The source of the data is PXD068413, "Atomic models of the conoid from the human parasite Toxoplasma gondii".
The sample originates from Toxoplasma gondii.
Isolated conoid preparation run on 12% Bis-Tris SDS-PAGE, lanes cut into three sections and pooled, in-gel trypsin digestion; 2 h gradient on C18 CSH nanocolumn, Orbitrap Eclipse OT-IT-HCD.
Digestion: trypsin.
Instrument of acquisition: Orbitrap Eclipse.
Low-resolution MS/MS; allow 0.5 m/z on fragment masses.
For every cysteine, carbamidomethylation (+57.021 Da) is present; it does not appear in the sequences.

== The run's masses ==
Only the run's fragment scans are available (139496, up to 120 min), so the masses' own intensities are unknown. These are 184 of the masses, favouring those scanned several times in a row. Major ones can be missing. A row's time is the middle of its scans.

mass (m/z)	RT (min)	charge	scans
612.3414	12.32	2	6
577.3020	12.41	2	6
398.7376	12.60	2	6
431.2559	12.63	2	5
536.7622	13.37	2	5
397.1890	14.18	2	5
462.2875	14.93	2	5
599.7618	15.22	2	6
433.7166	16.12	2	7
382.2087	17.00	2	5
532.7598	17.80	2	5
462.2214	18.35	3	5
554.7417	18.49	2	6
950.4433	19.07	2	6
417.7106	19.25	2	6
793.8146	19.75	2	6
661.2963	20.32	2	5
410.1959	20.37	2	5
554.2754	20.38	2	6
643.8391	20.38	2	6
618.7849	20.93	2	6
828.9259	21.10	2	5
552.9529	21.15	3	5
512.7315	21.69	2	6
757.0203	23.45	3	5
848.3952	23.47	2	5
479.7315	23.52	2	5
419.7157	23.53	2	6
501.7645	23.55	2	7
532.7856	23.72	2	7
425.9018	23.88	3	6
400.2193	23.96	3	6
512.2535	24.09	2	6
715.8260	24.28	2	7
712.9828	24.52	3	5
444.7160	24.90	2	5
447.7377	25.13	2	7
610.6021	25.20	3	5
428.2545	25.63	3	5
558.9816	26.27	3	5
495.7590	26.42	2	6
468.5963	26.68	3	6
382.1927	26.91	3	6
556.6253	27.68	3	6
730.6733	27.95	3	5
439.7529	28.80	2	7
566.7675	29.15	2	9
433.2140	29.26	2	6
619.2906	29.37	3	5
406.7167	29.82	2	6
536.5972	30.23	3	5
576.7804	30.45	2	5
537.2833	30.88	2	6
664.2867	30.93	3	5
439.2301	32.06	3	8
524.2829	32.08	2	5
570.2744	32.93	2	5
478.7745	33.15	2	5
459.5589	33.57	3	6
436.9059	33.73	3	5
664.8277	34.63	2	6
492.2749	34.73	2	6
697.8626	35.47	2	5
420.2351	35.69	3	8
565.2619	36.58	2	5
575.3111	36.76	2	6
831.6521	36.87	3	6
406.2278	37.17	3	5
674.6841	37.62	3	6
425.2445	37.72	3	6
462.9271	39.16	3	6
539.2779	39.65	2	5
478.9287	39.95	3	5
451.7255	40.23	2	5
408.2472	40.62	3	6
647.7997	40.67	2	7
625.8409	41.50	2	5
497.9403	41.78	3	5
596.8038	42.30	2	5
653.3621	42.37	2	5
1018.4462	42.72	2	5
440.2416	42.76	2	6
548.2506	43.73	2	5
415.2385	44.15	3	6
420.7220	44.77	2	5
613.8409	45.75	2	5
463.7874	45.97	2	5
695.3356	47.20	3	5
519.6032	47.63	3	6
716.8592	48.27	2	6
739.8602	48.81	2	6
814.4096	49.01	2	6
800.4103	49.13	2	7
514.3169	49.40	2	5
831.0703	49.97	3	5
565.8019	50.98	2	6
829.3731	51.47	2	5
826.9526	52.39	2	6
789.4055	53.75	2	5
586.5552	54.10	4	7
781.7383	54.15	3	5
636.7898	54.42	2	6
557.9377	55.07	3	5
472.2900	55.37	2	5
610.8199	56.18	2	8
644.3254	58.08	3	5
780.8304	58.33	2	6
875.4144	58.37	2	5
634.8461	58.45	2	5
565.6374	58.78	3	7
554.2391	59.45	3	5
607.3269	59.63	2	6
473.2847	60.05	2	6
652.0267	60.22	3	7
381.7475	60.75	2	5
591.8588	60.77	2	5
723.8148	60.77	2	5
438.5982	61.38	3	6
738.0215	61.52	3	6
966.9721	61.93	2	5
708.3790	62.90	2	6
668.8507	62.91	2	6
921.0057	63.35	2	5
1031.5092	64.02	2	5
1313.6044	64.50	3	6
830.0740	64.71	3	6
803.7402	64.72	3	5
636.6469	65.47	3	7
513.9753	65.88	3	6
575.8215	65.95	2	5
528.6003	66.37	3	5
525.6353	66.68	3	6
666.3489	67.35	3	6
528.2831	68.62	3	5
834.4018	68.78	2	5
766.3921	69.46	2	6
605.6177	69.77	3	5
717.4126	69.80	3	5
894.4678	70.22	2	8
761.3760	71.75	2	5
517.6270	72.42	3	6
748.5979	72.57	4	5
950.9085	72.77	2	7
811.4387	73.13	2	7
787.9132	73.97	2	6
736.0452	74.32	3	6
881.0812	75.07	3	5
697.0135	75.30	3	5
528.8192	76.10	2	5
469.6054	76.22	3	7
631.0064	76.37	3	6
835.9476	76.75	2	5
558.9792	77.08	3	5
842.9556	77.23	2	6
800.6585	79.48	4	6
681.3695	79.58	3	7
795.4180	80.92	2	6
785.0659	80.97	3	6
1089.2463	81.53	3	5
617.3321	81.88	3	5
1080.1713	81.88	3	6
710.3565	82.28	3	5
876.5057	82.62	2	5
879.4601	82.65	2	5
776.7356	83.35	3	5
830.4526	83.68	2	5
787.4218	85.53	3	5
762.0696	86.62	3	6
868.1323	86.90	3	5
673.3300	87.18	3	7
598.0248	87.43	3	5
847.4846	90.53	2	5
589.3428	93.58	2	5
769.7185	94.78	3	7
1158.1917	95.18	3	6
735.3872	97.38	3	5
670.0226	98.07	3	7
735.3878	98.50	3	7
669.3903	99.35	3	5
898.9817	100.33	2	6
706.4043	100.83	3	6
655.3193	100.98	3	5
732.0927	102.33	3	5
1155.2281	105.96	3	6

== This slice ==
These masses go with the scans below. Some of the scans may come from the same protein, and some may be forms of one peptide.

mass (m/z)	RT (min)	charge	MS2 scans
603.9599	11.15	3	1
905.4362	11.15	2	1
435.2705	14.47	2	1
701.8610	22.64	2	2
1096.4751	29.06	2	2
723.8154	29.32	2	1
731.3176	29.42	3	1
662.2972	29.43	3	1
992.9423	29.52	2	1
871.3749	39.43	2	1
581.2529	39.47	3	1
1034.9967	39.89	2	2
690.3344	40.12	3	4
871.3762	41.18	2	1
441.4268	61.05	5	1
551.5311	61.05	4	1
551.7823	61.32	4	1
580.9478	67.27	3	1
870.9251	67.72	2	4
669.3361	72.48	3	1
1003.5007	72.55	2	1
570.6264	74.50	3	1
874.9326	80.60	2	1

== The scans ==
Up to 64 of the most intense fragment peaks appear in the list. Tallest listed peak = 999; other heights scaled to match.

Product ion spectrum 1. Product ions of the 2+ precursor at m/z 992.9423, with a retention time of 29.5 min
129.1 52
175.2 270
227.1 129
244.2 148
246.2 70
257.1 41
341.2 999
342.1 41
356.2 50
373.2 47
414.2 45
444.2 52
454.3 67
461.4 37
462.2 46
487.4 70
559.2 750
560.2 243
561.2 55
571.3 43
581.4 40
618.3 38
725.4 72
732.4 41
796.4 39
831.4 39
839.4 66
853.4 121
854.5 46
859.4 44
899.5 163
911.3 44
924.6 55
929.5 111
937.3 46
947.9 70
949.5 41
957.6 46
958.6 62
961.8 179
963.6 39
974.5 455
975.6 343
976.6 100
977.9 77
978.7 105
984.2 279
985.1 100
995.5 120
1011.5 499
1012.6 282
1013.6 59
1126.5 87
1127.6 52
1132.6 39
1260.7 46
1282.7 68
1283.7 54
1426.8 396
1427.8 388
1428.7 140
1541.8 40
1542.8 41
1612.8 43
Peak labels:
175.2  y1+
227.1  b2-NH3+
244.2  b2+
356.2  b3-NH3+
373.2  b3+
444.2  b4+
559.2  b5+
560.2  b5+ isotope
581.4  y4+
725.4  y6+
732.4  a8+
796.4  y7+
831.4  a9+
853.4  y8+
854.5  y8+ isotope
859.4  b9+
924.6  y9+
949.5  y19++
974.5  b10+
975.6  b10+ isotope
984.2  p-H2O++
1011.5  y10+
1012.6  y10+ isotope
1126.5  y11+
1127.6  y11+ isotope
1132.6  b12+
1260.7  b14+
1282.7  y13+
1283.7  y13+ isotope
1426.8  y15+
1427.8  y15+ isotope
1541.8  y16+
1542.8  y16+ isotope
1612.8  y17+
Assignment: SREADGSGVDSAGAGSCFVR [confident]

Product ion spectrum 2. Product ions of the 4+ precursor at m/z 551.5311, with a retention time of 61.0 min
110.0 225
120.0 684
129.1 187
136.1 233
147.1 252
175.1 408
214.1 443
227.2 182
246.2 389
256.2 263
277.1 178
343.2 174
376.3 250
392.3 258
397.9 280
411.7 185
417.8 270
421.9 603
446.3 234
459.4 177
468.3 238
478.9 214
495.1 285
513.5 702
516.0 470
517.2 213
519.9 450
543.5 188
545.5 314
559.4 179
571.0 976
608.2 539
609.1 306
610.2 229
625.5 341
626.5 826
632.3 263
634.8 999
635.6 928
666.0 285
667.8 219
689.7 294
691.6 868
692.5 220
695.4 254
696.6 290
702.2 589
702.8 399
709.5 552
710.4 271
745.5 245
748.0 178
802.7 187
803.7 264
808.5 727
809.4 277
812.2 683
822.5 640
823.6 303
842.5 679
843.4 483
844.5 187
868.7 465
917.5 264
Peak labels:
110.0  H immonium
175.1  y1+
246.2  y2+
392.3  y6++
411.7  b8++
459.4  b9-H2O++
468.3  b4+ or b9++
513.5  y8++
571.0  y9++
634.8  y10++
691.6  y11++
702.2  y18+++ or b13-H2O++
709.5  b7+
710.4  b7+ isotope
748.0  y12++
812.2  y14++
822.5  b8+
823.6  b8+ isotope
868.7  y15++
917.5  b9-H2O+
Assignment: VCAHIGALLQDLEDRHEAR [confident]

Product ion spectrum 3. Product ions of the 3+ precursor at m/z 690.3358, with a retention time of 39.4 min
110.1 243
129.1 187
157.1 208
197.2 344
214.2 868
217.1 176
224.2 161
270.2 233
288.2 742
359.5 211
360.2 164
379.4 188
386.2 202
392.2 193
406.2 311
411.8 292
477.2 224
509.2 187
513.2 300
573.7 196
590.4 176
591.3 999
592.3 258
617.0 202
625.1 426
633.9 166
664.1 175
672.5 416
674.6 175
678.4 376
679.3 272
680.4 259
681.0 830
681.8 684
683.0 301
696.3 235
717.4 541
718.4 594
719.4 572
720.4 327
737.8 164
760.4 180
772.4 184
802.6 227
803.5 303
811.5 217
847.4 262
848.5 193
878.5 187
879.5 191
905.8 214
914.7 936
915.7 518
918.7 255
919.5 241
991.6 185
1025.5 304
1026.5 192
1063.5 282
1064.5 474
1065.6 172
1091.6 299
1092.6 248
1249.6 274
Peak labels:
110.1  H immonium
157.1  y1-H2O+
214.2  a2+
224.2  b2-H2O+
406.2  y4+
477.2  y5+
509.2  y10++
591.3  y6+
592.3  y6+ isotope
633.9  b12++
803.5  y8+
914.7  y18++
918.7  y9+
Assignment: QIPGSHSETDVDIVNASGSR [probable]

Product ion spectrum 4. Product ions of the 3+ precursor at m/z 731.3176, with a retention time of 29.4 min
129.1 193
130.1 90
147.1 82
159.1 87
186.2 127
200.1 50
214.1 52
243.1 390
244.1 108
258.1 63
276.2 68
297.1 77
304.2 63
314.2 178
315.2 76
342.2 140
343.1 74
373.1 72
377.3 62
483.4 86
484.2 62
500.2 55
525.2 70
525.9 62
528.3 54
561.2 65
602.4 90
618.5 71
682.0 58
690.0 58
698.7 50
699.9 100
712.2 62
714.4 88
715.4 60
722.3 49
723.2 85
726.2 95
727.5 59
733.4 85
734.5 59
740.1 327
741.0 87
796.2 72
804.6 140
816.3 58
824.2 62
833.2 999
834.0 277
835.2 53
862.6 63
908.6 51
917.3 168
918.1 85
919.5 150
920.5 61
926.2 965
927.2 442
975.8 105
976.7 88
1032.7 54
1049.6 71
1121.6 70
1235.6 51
Peak labels:
129.1  b2+
147.1  y1+
159.1  W immonium
243.1  b3+
258.1  y2-H2O+
276.2  y2+
314.2  a4+
342.2  b4+
377.3  y3+
528.3  b5+
618.5  y10++
714.4  b7+
740.1  y13++
804.6  y14++
833.2  y15++
908.6  b17++
926.2  y16++
975.8  y17++
1032.7  y18++
1049.6  y8+
1235.6  y10+
Assignment: GANVWGEGGEADEREEETEK [confident]

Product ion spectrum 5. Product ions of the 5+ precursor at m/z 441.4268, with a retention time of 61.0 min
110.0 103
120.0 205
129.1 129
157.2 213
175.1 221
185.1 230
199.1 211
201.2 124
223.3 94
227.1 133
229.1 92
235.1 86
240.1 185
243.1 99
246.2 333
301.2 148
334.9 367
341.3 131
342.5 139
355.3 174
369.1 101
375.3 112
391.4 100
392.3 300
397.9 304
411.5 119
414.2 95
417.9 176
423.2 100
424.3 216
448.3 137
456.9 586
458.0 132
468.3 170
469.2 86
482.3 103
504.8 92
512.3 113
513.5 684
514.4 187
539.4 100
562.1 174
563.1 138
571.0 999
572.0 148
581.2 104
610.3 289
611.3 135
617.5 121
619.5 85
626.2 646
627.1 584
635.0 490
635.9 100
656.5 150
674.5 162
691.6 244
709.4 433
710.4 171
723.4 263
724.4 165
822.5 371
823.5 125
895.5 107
Same neutral mass as scan 2, at another charge and at about the same time. Shared peaks include that scan's b8+, y1+, y2+, y6++, y8++, y9++, y10++ and y11++.
Peak labels:
110.0  H immonium
175.1  y1+
246.2  y2+
334.9  y5++
355.3  b7++
375.3  y3+
392.3  y6++
456.9  y7++
468.3  b4+ or b9++
512.3  y4+
513.5  y8++
571.0  y9++
581.2  b5+
635.0  y10++
691.6  y11++
709.4  b7+
710.4  b7+ isotope
822.5  b8+
823.5  b8+ isotope
895.5  y7-NH3+
Assignment: VCAHIGALLQDLEDRHEAR [confident]

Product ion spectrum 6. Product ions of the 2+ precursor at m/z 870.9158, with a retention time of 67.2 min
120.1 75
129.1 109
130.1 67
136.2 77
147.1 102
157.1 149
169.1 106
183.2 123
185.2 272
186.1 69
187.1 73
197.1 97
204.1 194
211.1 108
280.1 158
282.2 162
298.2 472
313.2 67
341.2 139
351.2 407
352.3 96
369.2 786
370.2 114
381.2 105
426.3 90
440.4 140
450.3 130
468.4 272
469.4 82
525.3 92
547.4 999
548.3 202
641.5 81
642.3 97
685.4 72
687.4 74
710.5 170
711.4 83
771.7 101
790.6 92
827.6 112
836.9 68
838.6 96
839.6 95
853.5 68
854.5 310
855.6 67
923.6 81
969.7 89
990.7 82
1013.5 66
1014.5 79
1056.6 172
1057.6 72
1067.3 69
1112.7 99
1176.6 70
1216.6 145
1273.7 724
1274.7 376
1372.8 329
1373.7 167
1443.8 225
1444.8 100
Peak labels:
120.1  F immonium
129.1  y1-H2O+
136.2  Y immonium
147.1  y1+
157.1  a2+
185.2  b2+
187.1  y2-NH3+
204.1  y2+
280.1  b3-H2O+
298.2  b3+
341.2  a4+
351.2  y3+
352.3  y3+ isotope
369.2  b4+
370.2  b4+ isotope
440.4  a5+
450.3  y4+ or b5-H2O+
468.4  b5+
469.4  b5+ isotope
525.3  b6+
547.4  y5+
548.3  y5+ isotope
685.4  b7+
710.5  y6+
711.4  y6+ isotope
827.6  y16++
854.5  y8+
855.6  y8+ isotope
969.7  y9+
1013.5  b11-H2O+
1014.5  b11-NH3+
1056.6  y10+
1057.6  y10+ isotope
1176.6  b12-H2O+
1216.6  y11+
1273.7  y12+
1274.7  y12+ isotope
1372.8  y13+
1373.7  y13+ isotope
1443.8  y14+
1444.8  y14+ isotope
Assignment: SPLAVGCSDGSYPVFGK [confident]

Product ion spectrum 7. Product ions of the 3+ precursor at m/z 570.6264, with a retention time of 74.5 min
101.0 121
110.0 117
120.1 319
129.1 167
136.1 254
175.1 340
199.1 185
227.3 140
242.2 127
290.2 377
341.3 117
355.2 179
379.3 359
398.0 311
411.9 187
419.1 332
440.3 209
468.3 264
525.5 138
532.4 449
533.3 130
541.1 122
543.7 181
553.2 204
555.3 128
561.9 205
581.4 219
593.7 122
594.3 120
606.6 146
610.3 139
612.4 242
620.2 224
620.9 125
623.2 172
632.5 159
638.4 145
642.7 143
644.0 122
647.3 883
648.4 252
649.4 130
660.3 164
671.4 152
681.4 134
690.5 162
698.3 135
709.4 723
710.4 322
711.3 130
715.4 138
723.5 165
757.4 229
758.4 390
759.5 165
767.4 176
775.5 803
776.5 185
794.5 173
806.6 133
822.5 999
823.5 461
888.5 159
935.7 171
Compared with scan 2, the neutral mass is about 493.24 Da lighter. Shared peaks include that scan's b7+, b8+, b8++ and y1+.
Peak labels:
110.0  H immonium
175.1  y1+
290.2  y2+
355.2  b7++
411.9  b8++
419.1  y3+
468.3  b4+ or b9++
532.4  y4+
533.3  y4+ isotope
638.4  b6+
647.3  y5+
648.4  y5+ isotope
690.5  y12++
709.4  b7+
710.4  b7+ isotope
757.4  y6-H2O+
758.4  y6-NH3+
759.5  y6-NH3+ isotope
775.5  y6+
776.5  y6+ isotope
822.5  b8+
823.5  b8+ isotope
888.5  y7+
Assignment: VCAHIGALLQDLEDR [confident]

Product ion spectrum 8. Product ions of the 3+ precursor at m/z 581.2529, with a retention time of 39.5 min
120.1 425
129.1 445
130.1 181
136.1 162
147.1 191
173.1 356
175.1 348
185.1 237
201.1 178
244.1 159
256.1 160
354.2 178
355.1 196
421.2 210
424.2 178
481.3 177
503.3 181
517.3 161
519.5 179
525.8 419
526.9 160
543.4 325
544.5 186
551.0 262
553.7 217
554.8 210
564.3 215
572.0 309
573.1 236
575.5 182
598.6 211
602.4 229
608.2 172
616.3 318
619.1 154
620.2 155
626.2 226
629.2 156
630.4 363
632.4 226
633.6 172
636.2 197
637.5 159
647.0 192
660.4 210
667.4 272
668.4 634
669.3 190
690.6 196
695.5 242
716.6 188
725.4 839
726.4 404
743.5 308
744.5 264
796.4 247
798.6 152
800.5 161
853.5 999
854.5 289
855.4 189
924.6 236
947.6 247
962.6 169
Compared with scan 1, this peptide measures about 243.13 Da lighter. Recurring here: that scan's y1+, y6+, y7+, y8+ and y9+. Moved by the same mass: scan 1's b4+ to 201.1 (b2+ here), b9+ to 616.3 (b7+ here).
Peak labels:
120.1  F immonium
173.1  a2+
175.1  y1+
201.1  b2+
421.2  y3+
517.3  b6+
575.5  p-H2O+++
616.3  b7+
668.4  y5+
669.3  y5+ isotope
725.4  y6+
726.4  y6+ isotope
796.4  y7+
853.5  y8+
854.5  y8+ isotope
924.6  y9+
Assignment: EADGSGVDSAGAGSCFVR [confident]

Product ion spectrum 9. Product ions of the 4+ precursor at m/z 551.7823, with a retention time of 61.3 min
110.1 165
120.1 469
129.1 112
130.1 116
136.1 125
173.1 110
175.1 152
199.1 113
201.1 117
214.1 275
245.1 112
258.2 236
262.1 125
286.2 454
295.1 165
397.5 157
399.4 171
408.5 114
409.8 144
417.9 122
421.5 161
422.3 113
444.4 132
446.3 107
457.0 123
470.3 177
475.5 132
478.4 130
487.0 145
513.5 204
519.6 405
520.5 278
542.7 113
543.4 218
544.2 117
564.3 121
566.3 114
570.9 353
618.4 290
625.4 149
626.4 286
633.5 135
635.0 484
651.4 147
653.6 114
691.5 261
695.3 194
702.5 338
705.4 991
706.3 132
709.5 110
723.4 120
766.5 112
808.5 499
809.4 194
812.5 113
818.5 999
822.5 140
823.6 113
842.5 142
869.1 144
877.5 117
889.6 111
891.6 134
Peak labels:
110.1  H immonium
175.1  y1+
570.9  y9++
635.0  y10++
691.5  y11++
709.5  b7+
822.5  b8+
Assignment: VCAHIGALLQDLEDRHEAR via the M+1 peak [confident]

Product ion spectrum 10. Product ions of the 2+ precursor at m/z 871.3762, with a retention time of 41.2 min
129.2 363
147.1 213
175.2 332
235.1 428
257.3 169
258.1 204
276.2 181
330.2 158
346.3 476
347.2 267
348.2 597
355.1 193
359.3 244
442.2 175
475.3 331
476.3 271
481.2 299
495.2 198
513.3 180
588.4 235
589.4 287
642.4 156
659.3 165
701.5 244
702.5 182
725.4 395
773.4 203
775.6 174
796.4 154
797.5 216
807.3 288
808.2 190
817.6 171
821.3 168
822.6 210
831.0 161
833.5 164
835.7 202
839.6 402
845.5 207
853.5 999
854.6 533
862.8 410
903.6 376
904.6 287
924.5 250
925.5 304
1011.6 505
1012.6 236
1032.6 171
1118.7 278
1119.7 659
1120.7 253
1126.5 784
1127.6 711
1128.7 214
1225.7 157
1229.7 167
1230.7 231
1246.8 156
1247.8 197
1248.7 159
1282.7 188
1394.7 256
The same neutral mass as scan 8, in a different charge state, but 2 min later. Recurring here: that scan's y1+, y6+, y7+, y8+ and y9+.
Peak labels:
175.2  y1+
257.3  y2-NH3+
442.2  b5-H2O+
588.4  a7+
725.4  y6+
796.4  y7+
853.5  y8+
854.6  y8+ isotope
862.8  p-H2O++
924.5  y9+
1011.6  y10+
1012.6  y10+ isotope
1126.5  y11+
1225.7  y12+
1282.7  y13+
Assignment: EADGSGVDSAGAGSCFVR [confident]

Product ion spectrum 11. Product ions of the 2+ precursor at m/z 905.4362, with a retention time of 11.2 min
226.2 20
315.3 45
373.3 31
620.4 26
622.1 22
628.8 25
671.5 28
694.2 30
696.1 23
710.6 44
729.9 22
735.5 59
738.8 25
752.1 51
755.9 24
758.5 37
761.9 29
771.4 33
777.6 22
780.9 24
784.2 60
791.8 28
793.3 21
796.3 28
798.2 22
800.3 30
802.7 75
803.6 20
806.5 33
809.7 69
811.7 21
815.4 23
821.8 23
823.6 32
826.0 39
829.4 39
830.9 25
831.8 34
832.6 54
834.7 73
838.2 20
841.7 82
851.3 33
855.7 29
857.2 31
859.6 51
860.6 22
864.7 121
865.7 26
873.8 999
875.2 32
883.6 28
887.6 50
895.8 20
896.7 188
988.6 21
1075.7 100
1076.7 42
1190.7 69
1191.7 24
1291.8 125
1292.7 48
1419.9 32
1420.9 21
Peak labels:
226.2  b3-H2O+
315.3  y3+
373.3  b4-H2O+
620.4  b6+
710.6  y13++
735.5  b7+
758.5  y7+
841.7  y8-H2O+
859.6  y8+
860.6  y8+ isotope
896.7  p-H2O++
988.6  y9+
1075.7  y10+
1076.7  y10+ isotope
1190.7  y11+
1191.7  y11+ isotope
1291.8  y12+
1292.7  y12+ isotope
1419.9  y13+
1420.9  y13+ isotope
Assignment: AATM(ox)KTDSETGTREPAK [confident]

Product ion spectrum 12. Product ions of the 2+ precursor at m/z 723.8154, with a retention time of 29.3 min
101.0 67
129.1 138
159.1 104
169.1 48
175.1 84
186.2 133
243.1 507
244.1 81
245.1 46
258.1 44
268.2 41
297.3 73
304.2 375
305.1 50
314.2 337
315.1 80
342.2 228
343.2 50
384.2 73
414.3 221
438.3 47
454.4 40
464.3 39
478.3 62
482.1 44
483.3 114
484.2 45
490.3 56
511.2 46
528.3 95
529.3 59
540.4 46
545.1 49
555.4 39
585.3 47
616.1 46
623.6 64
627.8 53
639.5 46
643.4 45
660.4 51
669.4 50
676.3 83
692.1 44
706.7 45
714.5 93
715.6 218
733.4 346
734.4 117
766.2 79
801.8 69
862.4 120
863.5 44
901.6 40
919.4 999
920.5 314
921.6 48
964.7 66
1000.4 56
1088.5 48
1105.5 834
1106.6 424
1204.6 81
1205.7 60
Compared with scan 4, this peptide measures about 745.31 Da lighter. Recurring here: that scan's b2+, b3+, b4+ and b5+. Moved by the same mass: that scan's y8+ to 304.2 (y2+ here), y10+ to 490.3 (y4+ here).
Peak labels:
101.0  a2+
129.1  b2+
159.1  W immonium
175.1  y1+
243.1  b3+
304.2  y2+
314.2  a4+
342.2  b4+
490.3  y4+
511.2  b5-NH3+
528.3  b5+
585.3  b6+
676.3  y6+
733.4  y7+
734.4  y7+ isotope
862.4  y8+
863.5  y8+ isotope
919.4  y9+
920.5  y9+ isotope
1088.5  y10-NH3+
1105.5  y10+
1106.6  y10+ isotope
1204.6  y11+
1205.7  y11+ isotope
Assignment: GANVWGEGGEADER [confident]

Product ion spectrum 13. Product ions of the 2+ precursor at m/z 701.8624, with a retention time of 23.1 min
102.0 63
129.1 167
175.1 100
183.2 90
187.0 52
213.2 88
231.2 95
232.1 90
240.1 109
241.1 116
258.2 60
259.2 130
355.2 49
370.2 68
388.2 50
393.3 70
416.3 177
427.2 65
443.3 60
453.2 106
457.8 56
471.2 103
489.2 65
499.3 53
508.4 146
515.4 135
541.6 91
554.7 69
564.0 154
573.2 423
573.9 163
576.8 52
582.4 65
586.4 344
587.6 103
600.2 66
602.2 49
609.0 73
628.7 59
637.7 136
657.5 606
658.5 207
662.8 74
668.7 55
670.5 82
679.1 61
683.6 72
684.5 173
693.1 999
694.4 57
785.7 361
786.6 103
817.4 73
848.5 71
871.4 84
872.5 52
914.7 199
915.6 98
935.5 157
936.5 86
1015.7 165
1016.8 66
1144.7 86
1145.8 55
Peak labels:
102.0  a1+
175.1  y1+
231.2  a2+
241.1  b2-H2O+
259.2  b2+
370.2  b3-H2O+
388.2  b3+
393.3  y8++
416.3  y4+
457.8  y9++
471.2  b4-H2O+
489.2  b4+
508.4  y10++
515.4  y5+
564.0  y11-H2O++
573.2  y11++
586.4  y6+
587.6  y6+ isotope
600.2  b5-H2O+
637.7  y12++
657.5  y7+
658.5  y7+ isotope
693.1  p-H2O++
785.7  y8+
786.6  y8+ isotope
817.4  b7+
871.4  b8-NH3+
872.5  b8-NH3+ isotope
914.7  y9+
915.6  y9+ isotope
1015.7  y10+
1016.8  y10+ isotope
1144.7  y11+
1145.8  y11+ isotope
Assignment: EEETEKAAVALGR [confident]

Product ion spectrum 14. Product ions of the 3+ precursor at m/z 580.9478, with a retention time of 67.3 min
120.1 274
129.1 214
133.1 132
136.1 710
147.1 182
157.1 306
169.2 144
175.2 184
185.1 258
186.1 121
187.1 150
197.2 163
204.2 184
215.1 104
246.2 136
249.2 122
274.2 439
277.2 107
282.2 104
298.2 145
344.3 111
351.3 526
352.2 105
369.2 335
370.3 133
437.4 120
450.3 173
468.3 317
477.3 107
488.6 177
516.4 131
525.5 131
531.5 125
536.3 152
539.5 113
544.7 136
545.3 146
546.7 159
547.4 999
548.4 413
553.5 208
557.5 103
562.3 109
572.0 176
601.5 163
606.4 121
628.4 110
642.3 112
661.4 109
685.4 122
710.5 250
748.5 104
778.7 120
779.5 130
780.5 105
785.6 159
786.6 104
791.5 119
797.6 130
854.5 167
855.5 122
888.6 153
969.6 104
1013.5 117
The same neutral mass as scan 6, at another charge and at about the same time. Recurring here: that scan's b7+, y1+, y2+, y3+, y5+, y6+, y8+ and y9+.
Peak labels:
120.1  F immonium
129.1  y1-H2O+
136.1  Y immonium
147.1  y1+
157.1  a2+
185.1  b2+
204.2  y2+
274.2  y5++
298.2  b3+
351.3  y3+
352.2  y3+ isotope
369.2  b4+
450.3  y4+
468.3  b5+
516.4  b11++
525.5  b6+
547.4  y5+
548.4  y5+ isotope
685.4  b7+
710.5  y6+
797.6  y7+
854.5  y8+
969.6  y9+
1013.5  b11-H2O+
Assignment: SPLAVGCSDGSYPVFGK [confident]

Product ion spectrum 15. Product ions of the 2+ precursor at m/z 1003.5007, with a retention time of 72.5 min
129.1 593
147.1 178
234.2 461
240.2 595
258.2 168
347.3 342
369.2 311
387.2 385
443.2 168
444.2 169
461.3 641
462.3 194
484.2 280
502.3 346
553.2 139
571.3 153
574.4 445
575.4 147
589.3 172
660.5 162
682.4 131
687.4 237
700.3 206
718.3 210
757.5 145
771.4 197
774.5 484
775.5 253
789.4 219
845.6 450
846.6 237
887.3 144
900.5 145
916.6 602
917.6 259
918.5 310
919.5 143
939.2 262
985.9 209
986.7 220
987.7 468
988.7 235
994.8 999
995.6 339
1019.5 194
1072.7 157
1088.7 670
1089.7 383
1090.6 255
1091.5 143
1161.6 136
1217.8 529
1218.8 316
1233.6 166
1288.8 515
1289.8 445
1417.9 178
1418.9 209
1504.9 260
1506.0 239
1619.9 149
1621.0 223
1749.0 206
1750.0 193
Peak labels:
147.1  y1+
234.2  y2+
240.2  b2-H2O+
258.2  b2+
347.3  y3+
369.2  b3-H2O+
387.2  b3+
444.2  y4-NH3+
461.3  y4+
462.3  y4+ isotope
484.2  b4-H2O+
502.3  b4+
571.3  b5-H2O+
574.4  y5+
575.4  y5+ isotope
589.3  b5+
660.5  b13++
687.4  y6+
700.3  b6-H2O+
718.3  b6+
757.5  y7-NH3+
771.4  b7-H2O+
774.5  y7+
775.5  y7+ isotope
789.4  b7+
845.6  y8+
846.6  y8+ isotope
887.3  b17++
900.5  b8-H2O+
916.6  y9+
917.6  y9+ isotope
918.5  b8+
919.5  b8+ isotope
939.2  y18++
987.7  y10+
988.7  y10+ isotope
994.8  p-H2O++
1019.5  b9+
1088.7  y11+
1089.7  y11+ isotope
1161.6  b11+
1217.8  y12+
1218.8  y12+ isotope
1288.8  y13+
1289.8  y13+ isotope
1417.9  y14+
1504.9  y15+
1506.0  y15+ isotope
1619.9  y16+
1749.0  y17+
1750.0  y17+ isotope
Assignment: EKEDSEAETAAASLLNLSK [confident]

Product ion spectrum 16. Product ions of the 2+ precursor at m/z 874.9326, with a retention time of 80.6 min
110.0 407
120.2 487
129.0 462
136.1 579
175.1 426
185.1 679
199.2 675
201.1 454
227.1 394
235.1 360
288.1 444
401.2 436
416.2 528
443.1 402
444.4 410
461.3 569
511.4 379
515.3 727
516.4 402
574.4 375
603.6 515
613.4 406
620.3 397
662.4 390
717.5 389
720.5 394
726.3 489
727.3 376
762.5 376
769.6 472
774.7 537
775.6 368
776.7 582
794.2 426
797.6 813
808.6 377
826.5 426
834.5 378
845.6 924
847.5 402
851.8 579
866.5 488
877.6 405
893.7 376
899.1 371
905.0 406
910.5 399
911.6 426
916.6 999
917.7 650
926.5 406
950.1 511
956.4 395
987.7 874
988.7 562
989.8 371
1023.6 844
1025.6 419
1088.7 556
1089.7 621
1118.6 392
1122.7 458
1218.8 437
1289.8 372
Relative to scan 15, the neutral mass is about 257.14 Da lighter. Recurring here: that scan's y4+, y5+, y7+, y8+, y9+, y10+ and y11+.
Peak labels:
461.3  y4+
574.4  y5+
774.7  y7+
845.6  y8+
916.6  y9+
917.7  y9+ isotope
987.7  y10+
988.7  y10+ isotope
1088.7  y11+
Assignment: EDSEAETAAASLLNLSK [probable]

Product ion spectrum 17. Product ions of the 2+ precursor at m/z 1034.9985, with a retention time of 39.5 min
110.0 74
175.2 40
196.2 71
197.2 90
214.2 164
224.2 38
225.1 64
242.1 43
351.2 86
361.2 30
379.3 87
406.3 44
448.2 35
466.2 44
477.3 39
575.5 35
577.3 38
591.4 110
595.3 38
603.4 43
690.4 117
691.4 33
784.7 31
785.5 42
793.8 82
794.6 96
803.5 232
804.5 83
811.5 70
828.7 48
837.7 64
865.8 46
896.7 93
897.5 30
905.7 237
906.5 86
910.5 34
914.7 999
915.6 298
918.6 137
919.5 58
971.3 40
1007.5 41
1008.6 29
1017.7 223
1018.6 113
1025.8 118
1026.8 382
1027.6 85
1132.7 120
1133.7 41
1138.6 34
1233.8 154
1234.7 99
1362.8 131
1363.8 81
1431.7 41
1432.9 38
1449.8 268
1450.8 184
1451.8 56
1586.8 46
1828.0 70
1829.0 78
The same neutral mass as scan 3, in a different charge state and at about the same time. Recurring here: that scan's y4+, y5+, y6+, y8+, y9+ and y18++.
Peak labels:
175.2  y1+
214.2  a2+
224.2  b2-H2O+
225.1  b2-NH3+
242.1  b2+
379.3  b4-NH3+
406.3  y4+
466.2  b5-NH3+
477.3  y5+
591.4  y6+
603.4  b6-NH3+
690.4  y7+ or b7-NH3+
785.5  y8-H2O+
793.8  y15++
803.5  y8+
804.5  y8+ isotope
828.7  y16-H2O++
837.7  y16++
905.7  y18-H2O++
914.7  y18++
918.6  y9+
971.3  y19++
1017.7  y10+
1018.6  y10+ isotope
1132.7  y11+
1233.8  y12+
1234.7  y12+ isotope
1362.8  y13+
1363.8  y13+ isotope
1431.7  y14-H2O+
1449.8  y14+
1450.8  y14+ isotope
1586.8  y15+
1828.0  y18+
1829.0  y18+ isotope
Assignment: QIPGSHSETDVDIVNASGSR [confident]

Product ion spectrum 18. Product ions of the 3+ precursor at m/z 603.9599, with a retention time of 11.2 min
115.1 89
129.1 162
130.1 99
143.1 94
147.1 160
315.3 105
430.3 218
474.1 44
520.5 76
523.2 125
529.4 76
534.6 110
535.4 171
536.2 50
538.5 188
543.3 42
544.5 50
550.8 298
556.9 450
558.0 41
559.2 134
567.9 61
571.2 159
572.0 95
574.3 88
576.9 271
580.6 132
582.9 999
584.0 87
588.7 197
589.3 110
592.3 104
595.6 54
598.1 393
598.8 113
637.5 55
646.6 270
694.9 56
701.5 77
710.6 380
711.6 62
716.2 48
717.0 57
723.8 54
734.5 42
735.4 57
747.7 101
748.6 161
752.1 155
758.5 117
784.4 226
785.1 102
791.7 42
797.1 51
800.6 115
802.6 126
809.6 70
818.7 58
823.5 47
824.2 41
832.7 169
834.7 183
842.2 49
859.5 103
The same neutral mass as scan 11, in a different charge state and at about the same time. Shared peaks include scan 11's b7+, y3+, y7+, y8+ and y13++.
Peak labels:
115.1  a2+
129.1  y1-H2O+
143.1  b2+
147.1  y1+
315.3  y3+
430.3  y8++
523.2  y14+++
538.5  y10++
556.9  y15+++
580.6  y16+++
592.3  a6+
598.1  p-H2O+++
646.6  y12++
710.6  y13++
735.4  b7+
748.6  b14++
758.5  y7+
784.4  y14++
797.1  b15++
832.7  b16++
834.7  y15++
859.5  y8+
Assignment: AATM(ox)KTDSETGTREPAK [confident]

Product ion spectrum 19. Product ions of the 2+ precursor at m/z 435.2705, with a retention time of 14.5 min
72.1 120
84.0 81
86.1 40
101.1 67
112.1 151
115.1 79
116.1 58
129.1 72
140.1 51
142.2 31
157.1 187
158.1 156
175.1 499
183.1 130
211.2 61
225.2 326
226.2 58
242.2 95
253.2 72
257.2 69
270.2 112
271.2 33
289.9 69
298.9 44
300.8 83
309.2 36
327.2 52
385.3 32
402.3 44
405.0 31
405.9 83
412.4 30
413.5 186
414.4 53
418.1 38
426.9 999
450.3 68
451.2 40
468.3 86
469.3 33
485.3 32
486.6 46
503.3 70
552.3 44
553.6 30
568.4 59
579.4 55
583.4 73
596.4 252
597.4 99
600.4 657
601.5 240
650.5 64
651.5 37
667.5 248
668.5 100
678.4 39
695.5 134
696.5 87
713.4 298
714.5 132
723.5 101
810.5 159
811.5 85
Peak labels:
72.1  V immonium
86.1  L/I immonium
129.1  a1+
157.1  y1-H2O+
175.1  y1+
242.2  a2+
253.2  b2-NH3+
257.2  y2-NH3+
270.2  b2+
300.8  y5++
385.3  y3-NH3+
402.3  y3+
450.3  b4-H2O+
468.3  b4+
469.3  b4+ isotope
485.3  y4-H2O+
503.3  y4+
568.4  a5+
579.4  b5-NH3+
583.4  y5-NH3+
596.4  b5+
597.4  b5+ isotope
600.4  y5+
601.5  y5+ isotope
678.4  b6-NH3+
695.5  b6+
713.4  y6+
714.5  y6+ isotope
Assignment: RLPTQVR [probable]

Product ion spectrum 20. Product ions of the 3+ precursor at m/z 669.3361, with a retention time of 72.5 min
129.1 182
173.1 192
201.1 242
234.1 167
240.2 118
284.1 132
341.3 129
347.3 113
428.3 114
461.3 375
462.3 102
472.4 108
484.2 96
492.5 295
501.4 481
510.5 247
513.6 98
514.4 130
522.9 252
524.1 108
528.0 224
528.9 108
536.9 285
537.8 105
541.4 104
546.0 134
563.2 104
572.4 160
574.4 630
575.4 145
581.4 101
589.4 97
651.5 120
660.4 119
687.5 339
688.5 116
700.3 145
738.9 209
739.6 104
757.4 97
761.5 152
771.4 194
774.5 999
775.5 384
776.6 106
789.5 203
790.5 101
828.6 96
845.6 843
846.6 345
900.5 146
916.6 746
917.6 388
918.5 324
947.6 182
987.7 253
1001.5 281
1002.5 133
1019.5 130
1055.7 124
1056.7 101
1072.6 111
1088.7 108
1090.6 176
The same neutral mass as scan 15, in a different charge state and at about the same time. Shared peaks include scan 15's y4+, y5+, y6+, y7+, y8+, y9+, y10+ and y11+.
Peak labels:
234.1  y2+
240.2  b2-H2O+
347.3  y3+
461.3  y4+
462.3  y4+ isotope
501.4  b9-H2O++
510.5  b9++
546.0  b10++
574.4  y5+
575.4  y5+ isotope
581.4  b11++
589.4  b5+
651.5  b13-H2O++
660.4  b13++
687.5  y6+
688.5  y6+ isotope
700.3  b6-H2O+
771.4  b7-H2O+
774.5  y7+
775.5  y7+ isotope
789.5  b7+
790.5  b7+ isotope
828.6  y8-NH3+
845.6  y8+
846.6  y8+ isotope
900.5  b8-H2O+
916.6  y9+
917.6  y9+ isotope
987.7  y10+
1001.5  b9-H2O+
1002.5  b9-H2O+ isotope
1019.5  b9+
1088.7  y11+
1090.6  b10+
Assignment: EKEDSEAETAAASLLNLSK [confident]

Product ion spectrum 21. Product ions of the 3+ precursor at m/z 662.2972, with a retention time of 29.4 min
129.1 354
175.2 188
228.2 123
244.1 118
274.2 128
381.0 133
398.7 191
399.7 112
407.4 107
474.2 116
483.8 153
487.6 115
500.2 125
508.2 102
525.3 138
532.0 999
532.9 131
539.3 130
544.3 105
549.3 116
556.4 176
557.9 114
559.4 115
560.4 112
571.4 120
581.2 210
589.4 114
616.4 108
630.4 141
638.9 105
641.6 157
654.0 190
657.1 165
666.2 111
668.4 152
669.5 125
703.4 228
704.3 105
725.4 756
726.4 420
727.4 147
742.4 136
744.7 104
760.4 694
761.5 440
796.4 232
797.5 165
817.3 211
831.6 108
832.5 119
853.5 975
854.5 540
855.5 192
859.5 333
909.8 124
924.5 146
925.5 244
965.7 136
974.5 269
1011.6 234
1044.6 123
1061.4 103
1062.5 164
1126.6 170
Same neutral mass as scan 1, in a different charge state and at about the same time. Recurring here: scan 1's y1+, y4+, y6+, y7+, y8+, y9+, y10+ and y11+.
Peak labels:
175.2  y1+
244.1  b2+
274.2  y2+
381.0  b8++
557.9  b12-H2O++
559.4  b5+
581.2  y4+
616.4  b6+
668.4  y5+
703.4  b7+
704.3  b7+ isotope
725.4  y6+
726.4  y6+ isotope
760.4  b8+
761.5  b8+ isotope
796.4  y7+
853.5  y8+
854.5  y8+ isotope
859.5  b9+
924.5  y9+
974.5  b10+
1011.6  y10+
1061.4  b11+
1126.6  y11+
Assignment: SREADGSGVDSAGAGSCFVR [confident]

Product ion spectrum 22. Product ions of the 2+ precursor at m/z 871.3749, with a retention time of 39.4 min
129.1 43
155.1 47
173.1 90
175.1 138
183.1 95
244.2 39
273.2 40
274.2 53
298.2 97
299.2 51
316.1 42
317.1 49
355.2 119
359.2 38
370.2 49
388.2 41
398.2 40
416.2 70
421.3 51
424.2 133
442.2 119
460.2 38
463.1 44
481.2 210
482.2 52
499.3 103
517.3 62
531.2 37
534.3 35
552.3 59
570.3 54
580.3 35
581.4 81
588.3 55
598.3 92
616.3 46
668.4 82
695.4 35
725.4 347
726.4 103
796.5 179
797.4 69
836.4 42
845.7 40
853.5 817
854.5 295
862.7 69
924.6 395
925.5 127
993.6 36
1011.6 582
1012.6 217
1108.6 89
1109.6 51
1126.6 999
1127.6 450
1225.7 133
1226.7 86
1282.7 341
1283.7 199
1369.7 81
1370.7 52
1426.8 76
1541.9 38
The same neutral mass as scan 8, at another charge and at about the same time. Recurring here: that scan's b7+, y1+, y3+, y5+, y6+, y7+, y8+ and y9+.
Peak labels:
173.1  a2+
175.1  y1+
183.1  b2-H2O+
274.2  y2+
298.2  b3-H2O+
316.1  b3+
355.2  b4-H2O+
421.3  y3+
442.2  b5-H2O+
460.2  b5+
499.3  b6-H2O+
517.3  b6+
581.4  y4+
588.3  a7+
598.3  b7-H2O+
616.3  b7+
668.4  y5+
725.4  y6+
726.4  y6+ isotope
796.5  y7+
797.4  y7+ isotope
836.4  y8-NH3+
853.5  y8+
854.5  y8+ isotope
862.7  p-H2O++
924.6  y9+
925.5  y9+ isotope
993.6  y10-H2O+
1011.6  y10+
1012.6  y10+ isotope
1108.6  y11-H2O+
1126.6  y11+
1127.6  y11+ isotope
1225.7  y12+
1226.7  y12+ isotope
1282.7  y13+
1283.7  y13+ isotope
1369.7  y14+
1370.7  y14+ isotope
1426.8  y15+
1541.9  y16+
Assignment: EADGSGVDSAGAGSCFVR [confident]

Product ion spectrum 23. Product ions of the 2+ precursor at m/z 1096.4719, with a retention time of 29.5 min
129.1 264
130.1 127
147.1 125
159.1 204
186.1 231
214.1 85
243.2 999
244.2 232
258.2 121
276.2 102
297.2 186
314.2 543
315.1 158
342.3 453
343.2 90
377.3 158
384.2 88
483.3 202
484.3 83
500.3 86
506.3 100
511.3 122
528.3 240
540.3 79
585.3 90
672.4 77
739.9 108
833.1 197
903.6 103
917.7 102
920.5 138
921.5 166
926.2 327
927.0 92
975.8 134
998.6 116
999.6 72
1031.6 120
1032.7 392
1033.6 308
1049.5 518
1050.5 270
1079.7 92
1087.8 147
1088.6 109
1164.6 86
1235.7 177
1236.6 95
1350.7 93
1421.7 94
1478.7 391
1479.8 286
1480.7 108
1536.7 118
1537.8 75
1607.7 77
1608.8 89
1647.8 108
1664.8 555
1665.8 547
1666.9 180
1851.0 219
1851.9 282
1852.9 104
Same neutral mass as scan 4, at another charge and at about the same time. Recurring here: that scan's y3+, y8+, y10+, y13++, y15++, y16++, y17++ and y18++.
Peak labels:
129.1  b2+
147.1  y1+
159.1  W immonium
243.2  b3+
258.2  y2-H2O+
276.2  y2+
314.2  a4+
342.3  b4+
377.3  y3+
500.3  a5+
506.3  y4+
511.3  b5-NH3+
528.3  b5+
585.3  b6+
739.9  y13++
833.1  y15++
920.5  y7+
926.2  y16++
975.8  y17++
1032.7  y18++
1049.5  y8+
1050.5  y8+ isotope
1087.8  p-H2O++
1164.6  y9+
1235.7  y10+
1236.6  y10+ isotope
1421.7  y12+
1478.7  y13+
1479.8  y13+ isotope
1607.7  y14+
1608.8  y14+ isotope
1647.8  y15-NH3+
1664.8  y15+
1665.8  y15+ isotope
1851.0  y16+
1851.9  y16+ isotope
Assignment: GANVWGEGGEADEREEETEK [confident]

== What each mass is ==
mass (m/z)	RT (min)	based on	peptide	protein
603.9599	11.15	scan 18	AATM(ox)KTDSETGTREPAK	Uncharacterized protein (A0A7J6K060)
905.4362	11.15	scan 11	AATM(ox)KTDSETGTREPAK	Uncharacterized protein (A0A7J6K060)
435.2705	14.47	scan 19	RLPTQVR	Uncharacterized protein (A0A7J6K060)
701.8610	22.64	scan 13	EEETEKAAVALGR	Uncharacterized protein (A0A7J6K060)
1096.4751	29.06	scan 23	GANVWGEGGEADEREEETEK	Uncharacterized protein (A0A7J6K060)
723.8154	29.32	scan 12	GANVWGEGGEADER	Uncharacterized protein (A0A7J6K060)
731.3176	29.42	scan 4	GANVWGEGGEADEREEETEK	Uncharacterized protein (A0A7J6K060)
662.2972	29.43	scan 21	SREADGSGVDSAGAGSCFVR	Uncharacterized protein (A0A7J6K060)
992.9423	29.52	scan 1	SREADGSGVDSAGAGSCFVR	Uncharacterized protein (A0A7J6K060)
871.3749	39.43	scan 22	EADGSGVDSAGAGSCFVR	Uncharacterized protein (A0A7J6K060)
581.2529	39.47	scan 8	EADGSGVDSAGAGSCFVR	Uncharacterized protein (A0A7J6K060)
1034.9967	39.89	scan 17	QIPGSHSETDVDIVNASGSR	Uncharacterized protein (A0A7J6K060)
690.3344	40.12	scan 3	QIPGSHSETDVDIVNASGSR	Uncharacterized protein (A0A7J6K060)
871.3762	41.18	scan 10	EADGSGVDSAGAGSCFVR	Uncharacterized protein (A0A7J6K060)
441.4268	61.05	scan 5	VCAHIGALLQDLEDRHEAR	Uncharacterized protein (A0A7J6K060)
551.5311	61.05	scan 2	VCAHIGALLQDLEDRHEAR	Uncharacterized protein (A0A7J6K060)
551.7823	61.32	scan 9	VCAHIGALLQDLEDRHEAR via the M+1 peak	Uncharacterized protein (A0A7J6K060)
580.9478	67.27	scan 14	SPLAVGCSDGSYPVFGK	Uncharacterized protein (A0A7J6K060)
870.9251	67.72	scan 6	SPLAVGCSDGSYPVFGK	Uncharacterized protein (A0A7J6K060)
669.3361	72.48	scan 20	EKEDSEAETAAASLLNLSK	Uncharacterized protein (A0A7J6K060)
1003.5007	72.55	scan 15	EKEDSEAETAAASLLNLSK	Uncharacterized protein (A0A7J6K060)
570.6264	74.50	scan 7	VCAHIGALLQDLEDR	Uncharacterized protein (A0A7J6K060)
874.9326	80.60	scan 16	EDSEAETAAASLLNLSK	Uncharacterized protein (A0A7J6K060)

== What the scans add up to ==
- Scans 1, 2, 3, 4, 5, 6, 7, 8, 9, 10, 11, 12, 13, 14, 15, 16, 17, 18, 19, 20, 21, 22 and 23: 13 peptides of Uncharacterized protein (TGRH88_042650, A0A7J6K060). These scans cover residues 435-458, 484-503, 560-579, 583-601, 635-661, 680-698 and 735-751 of its 2034 residues.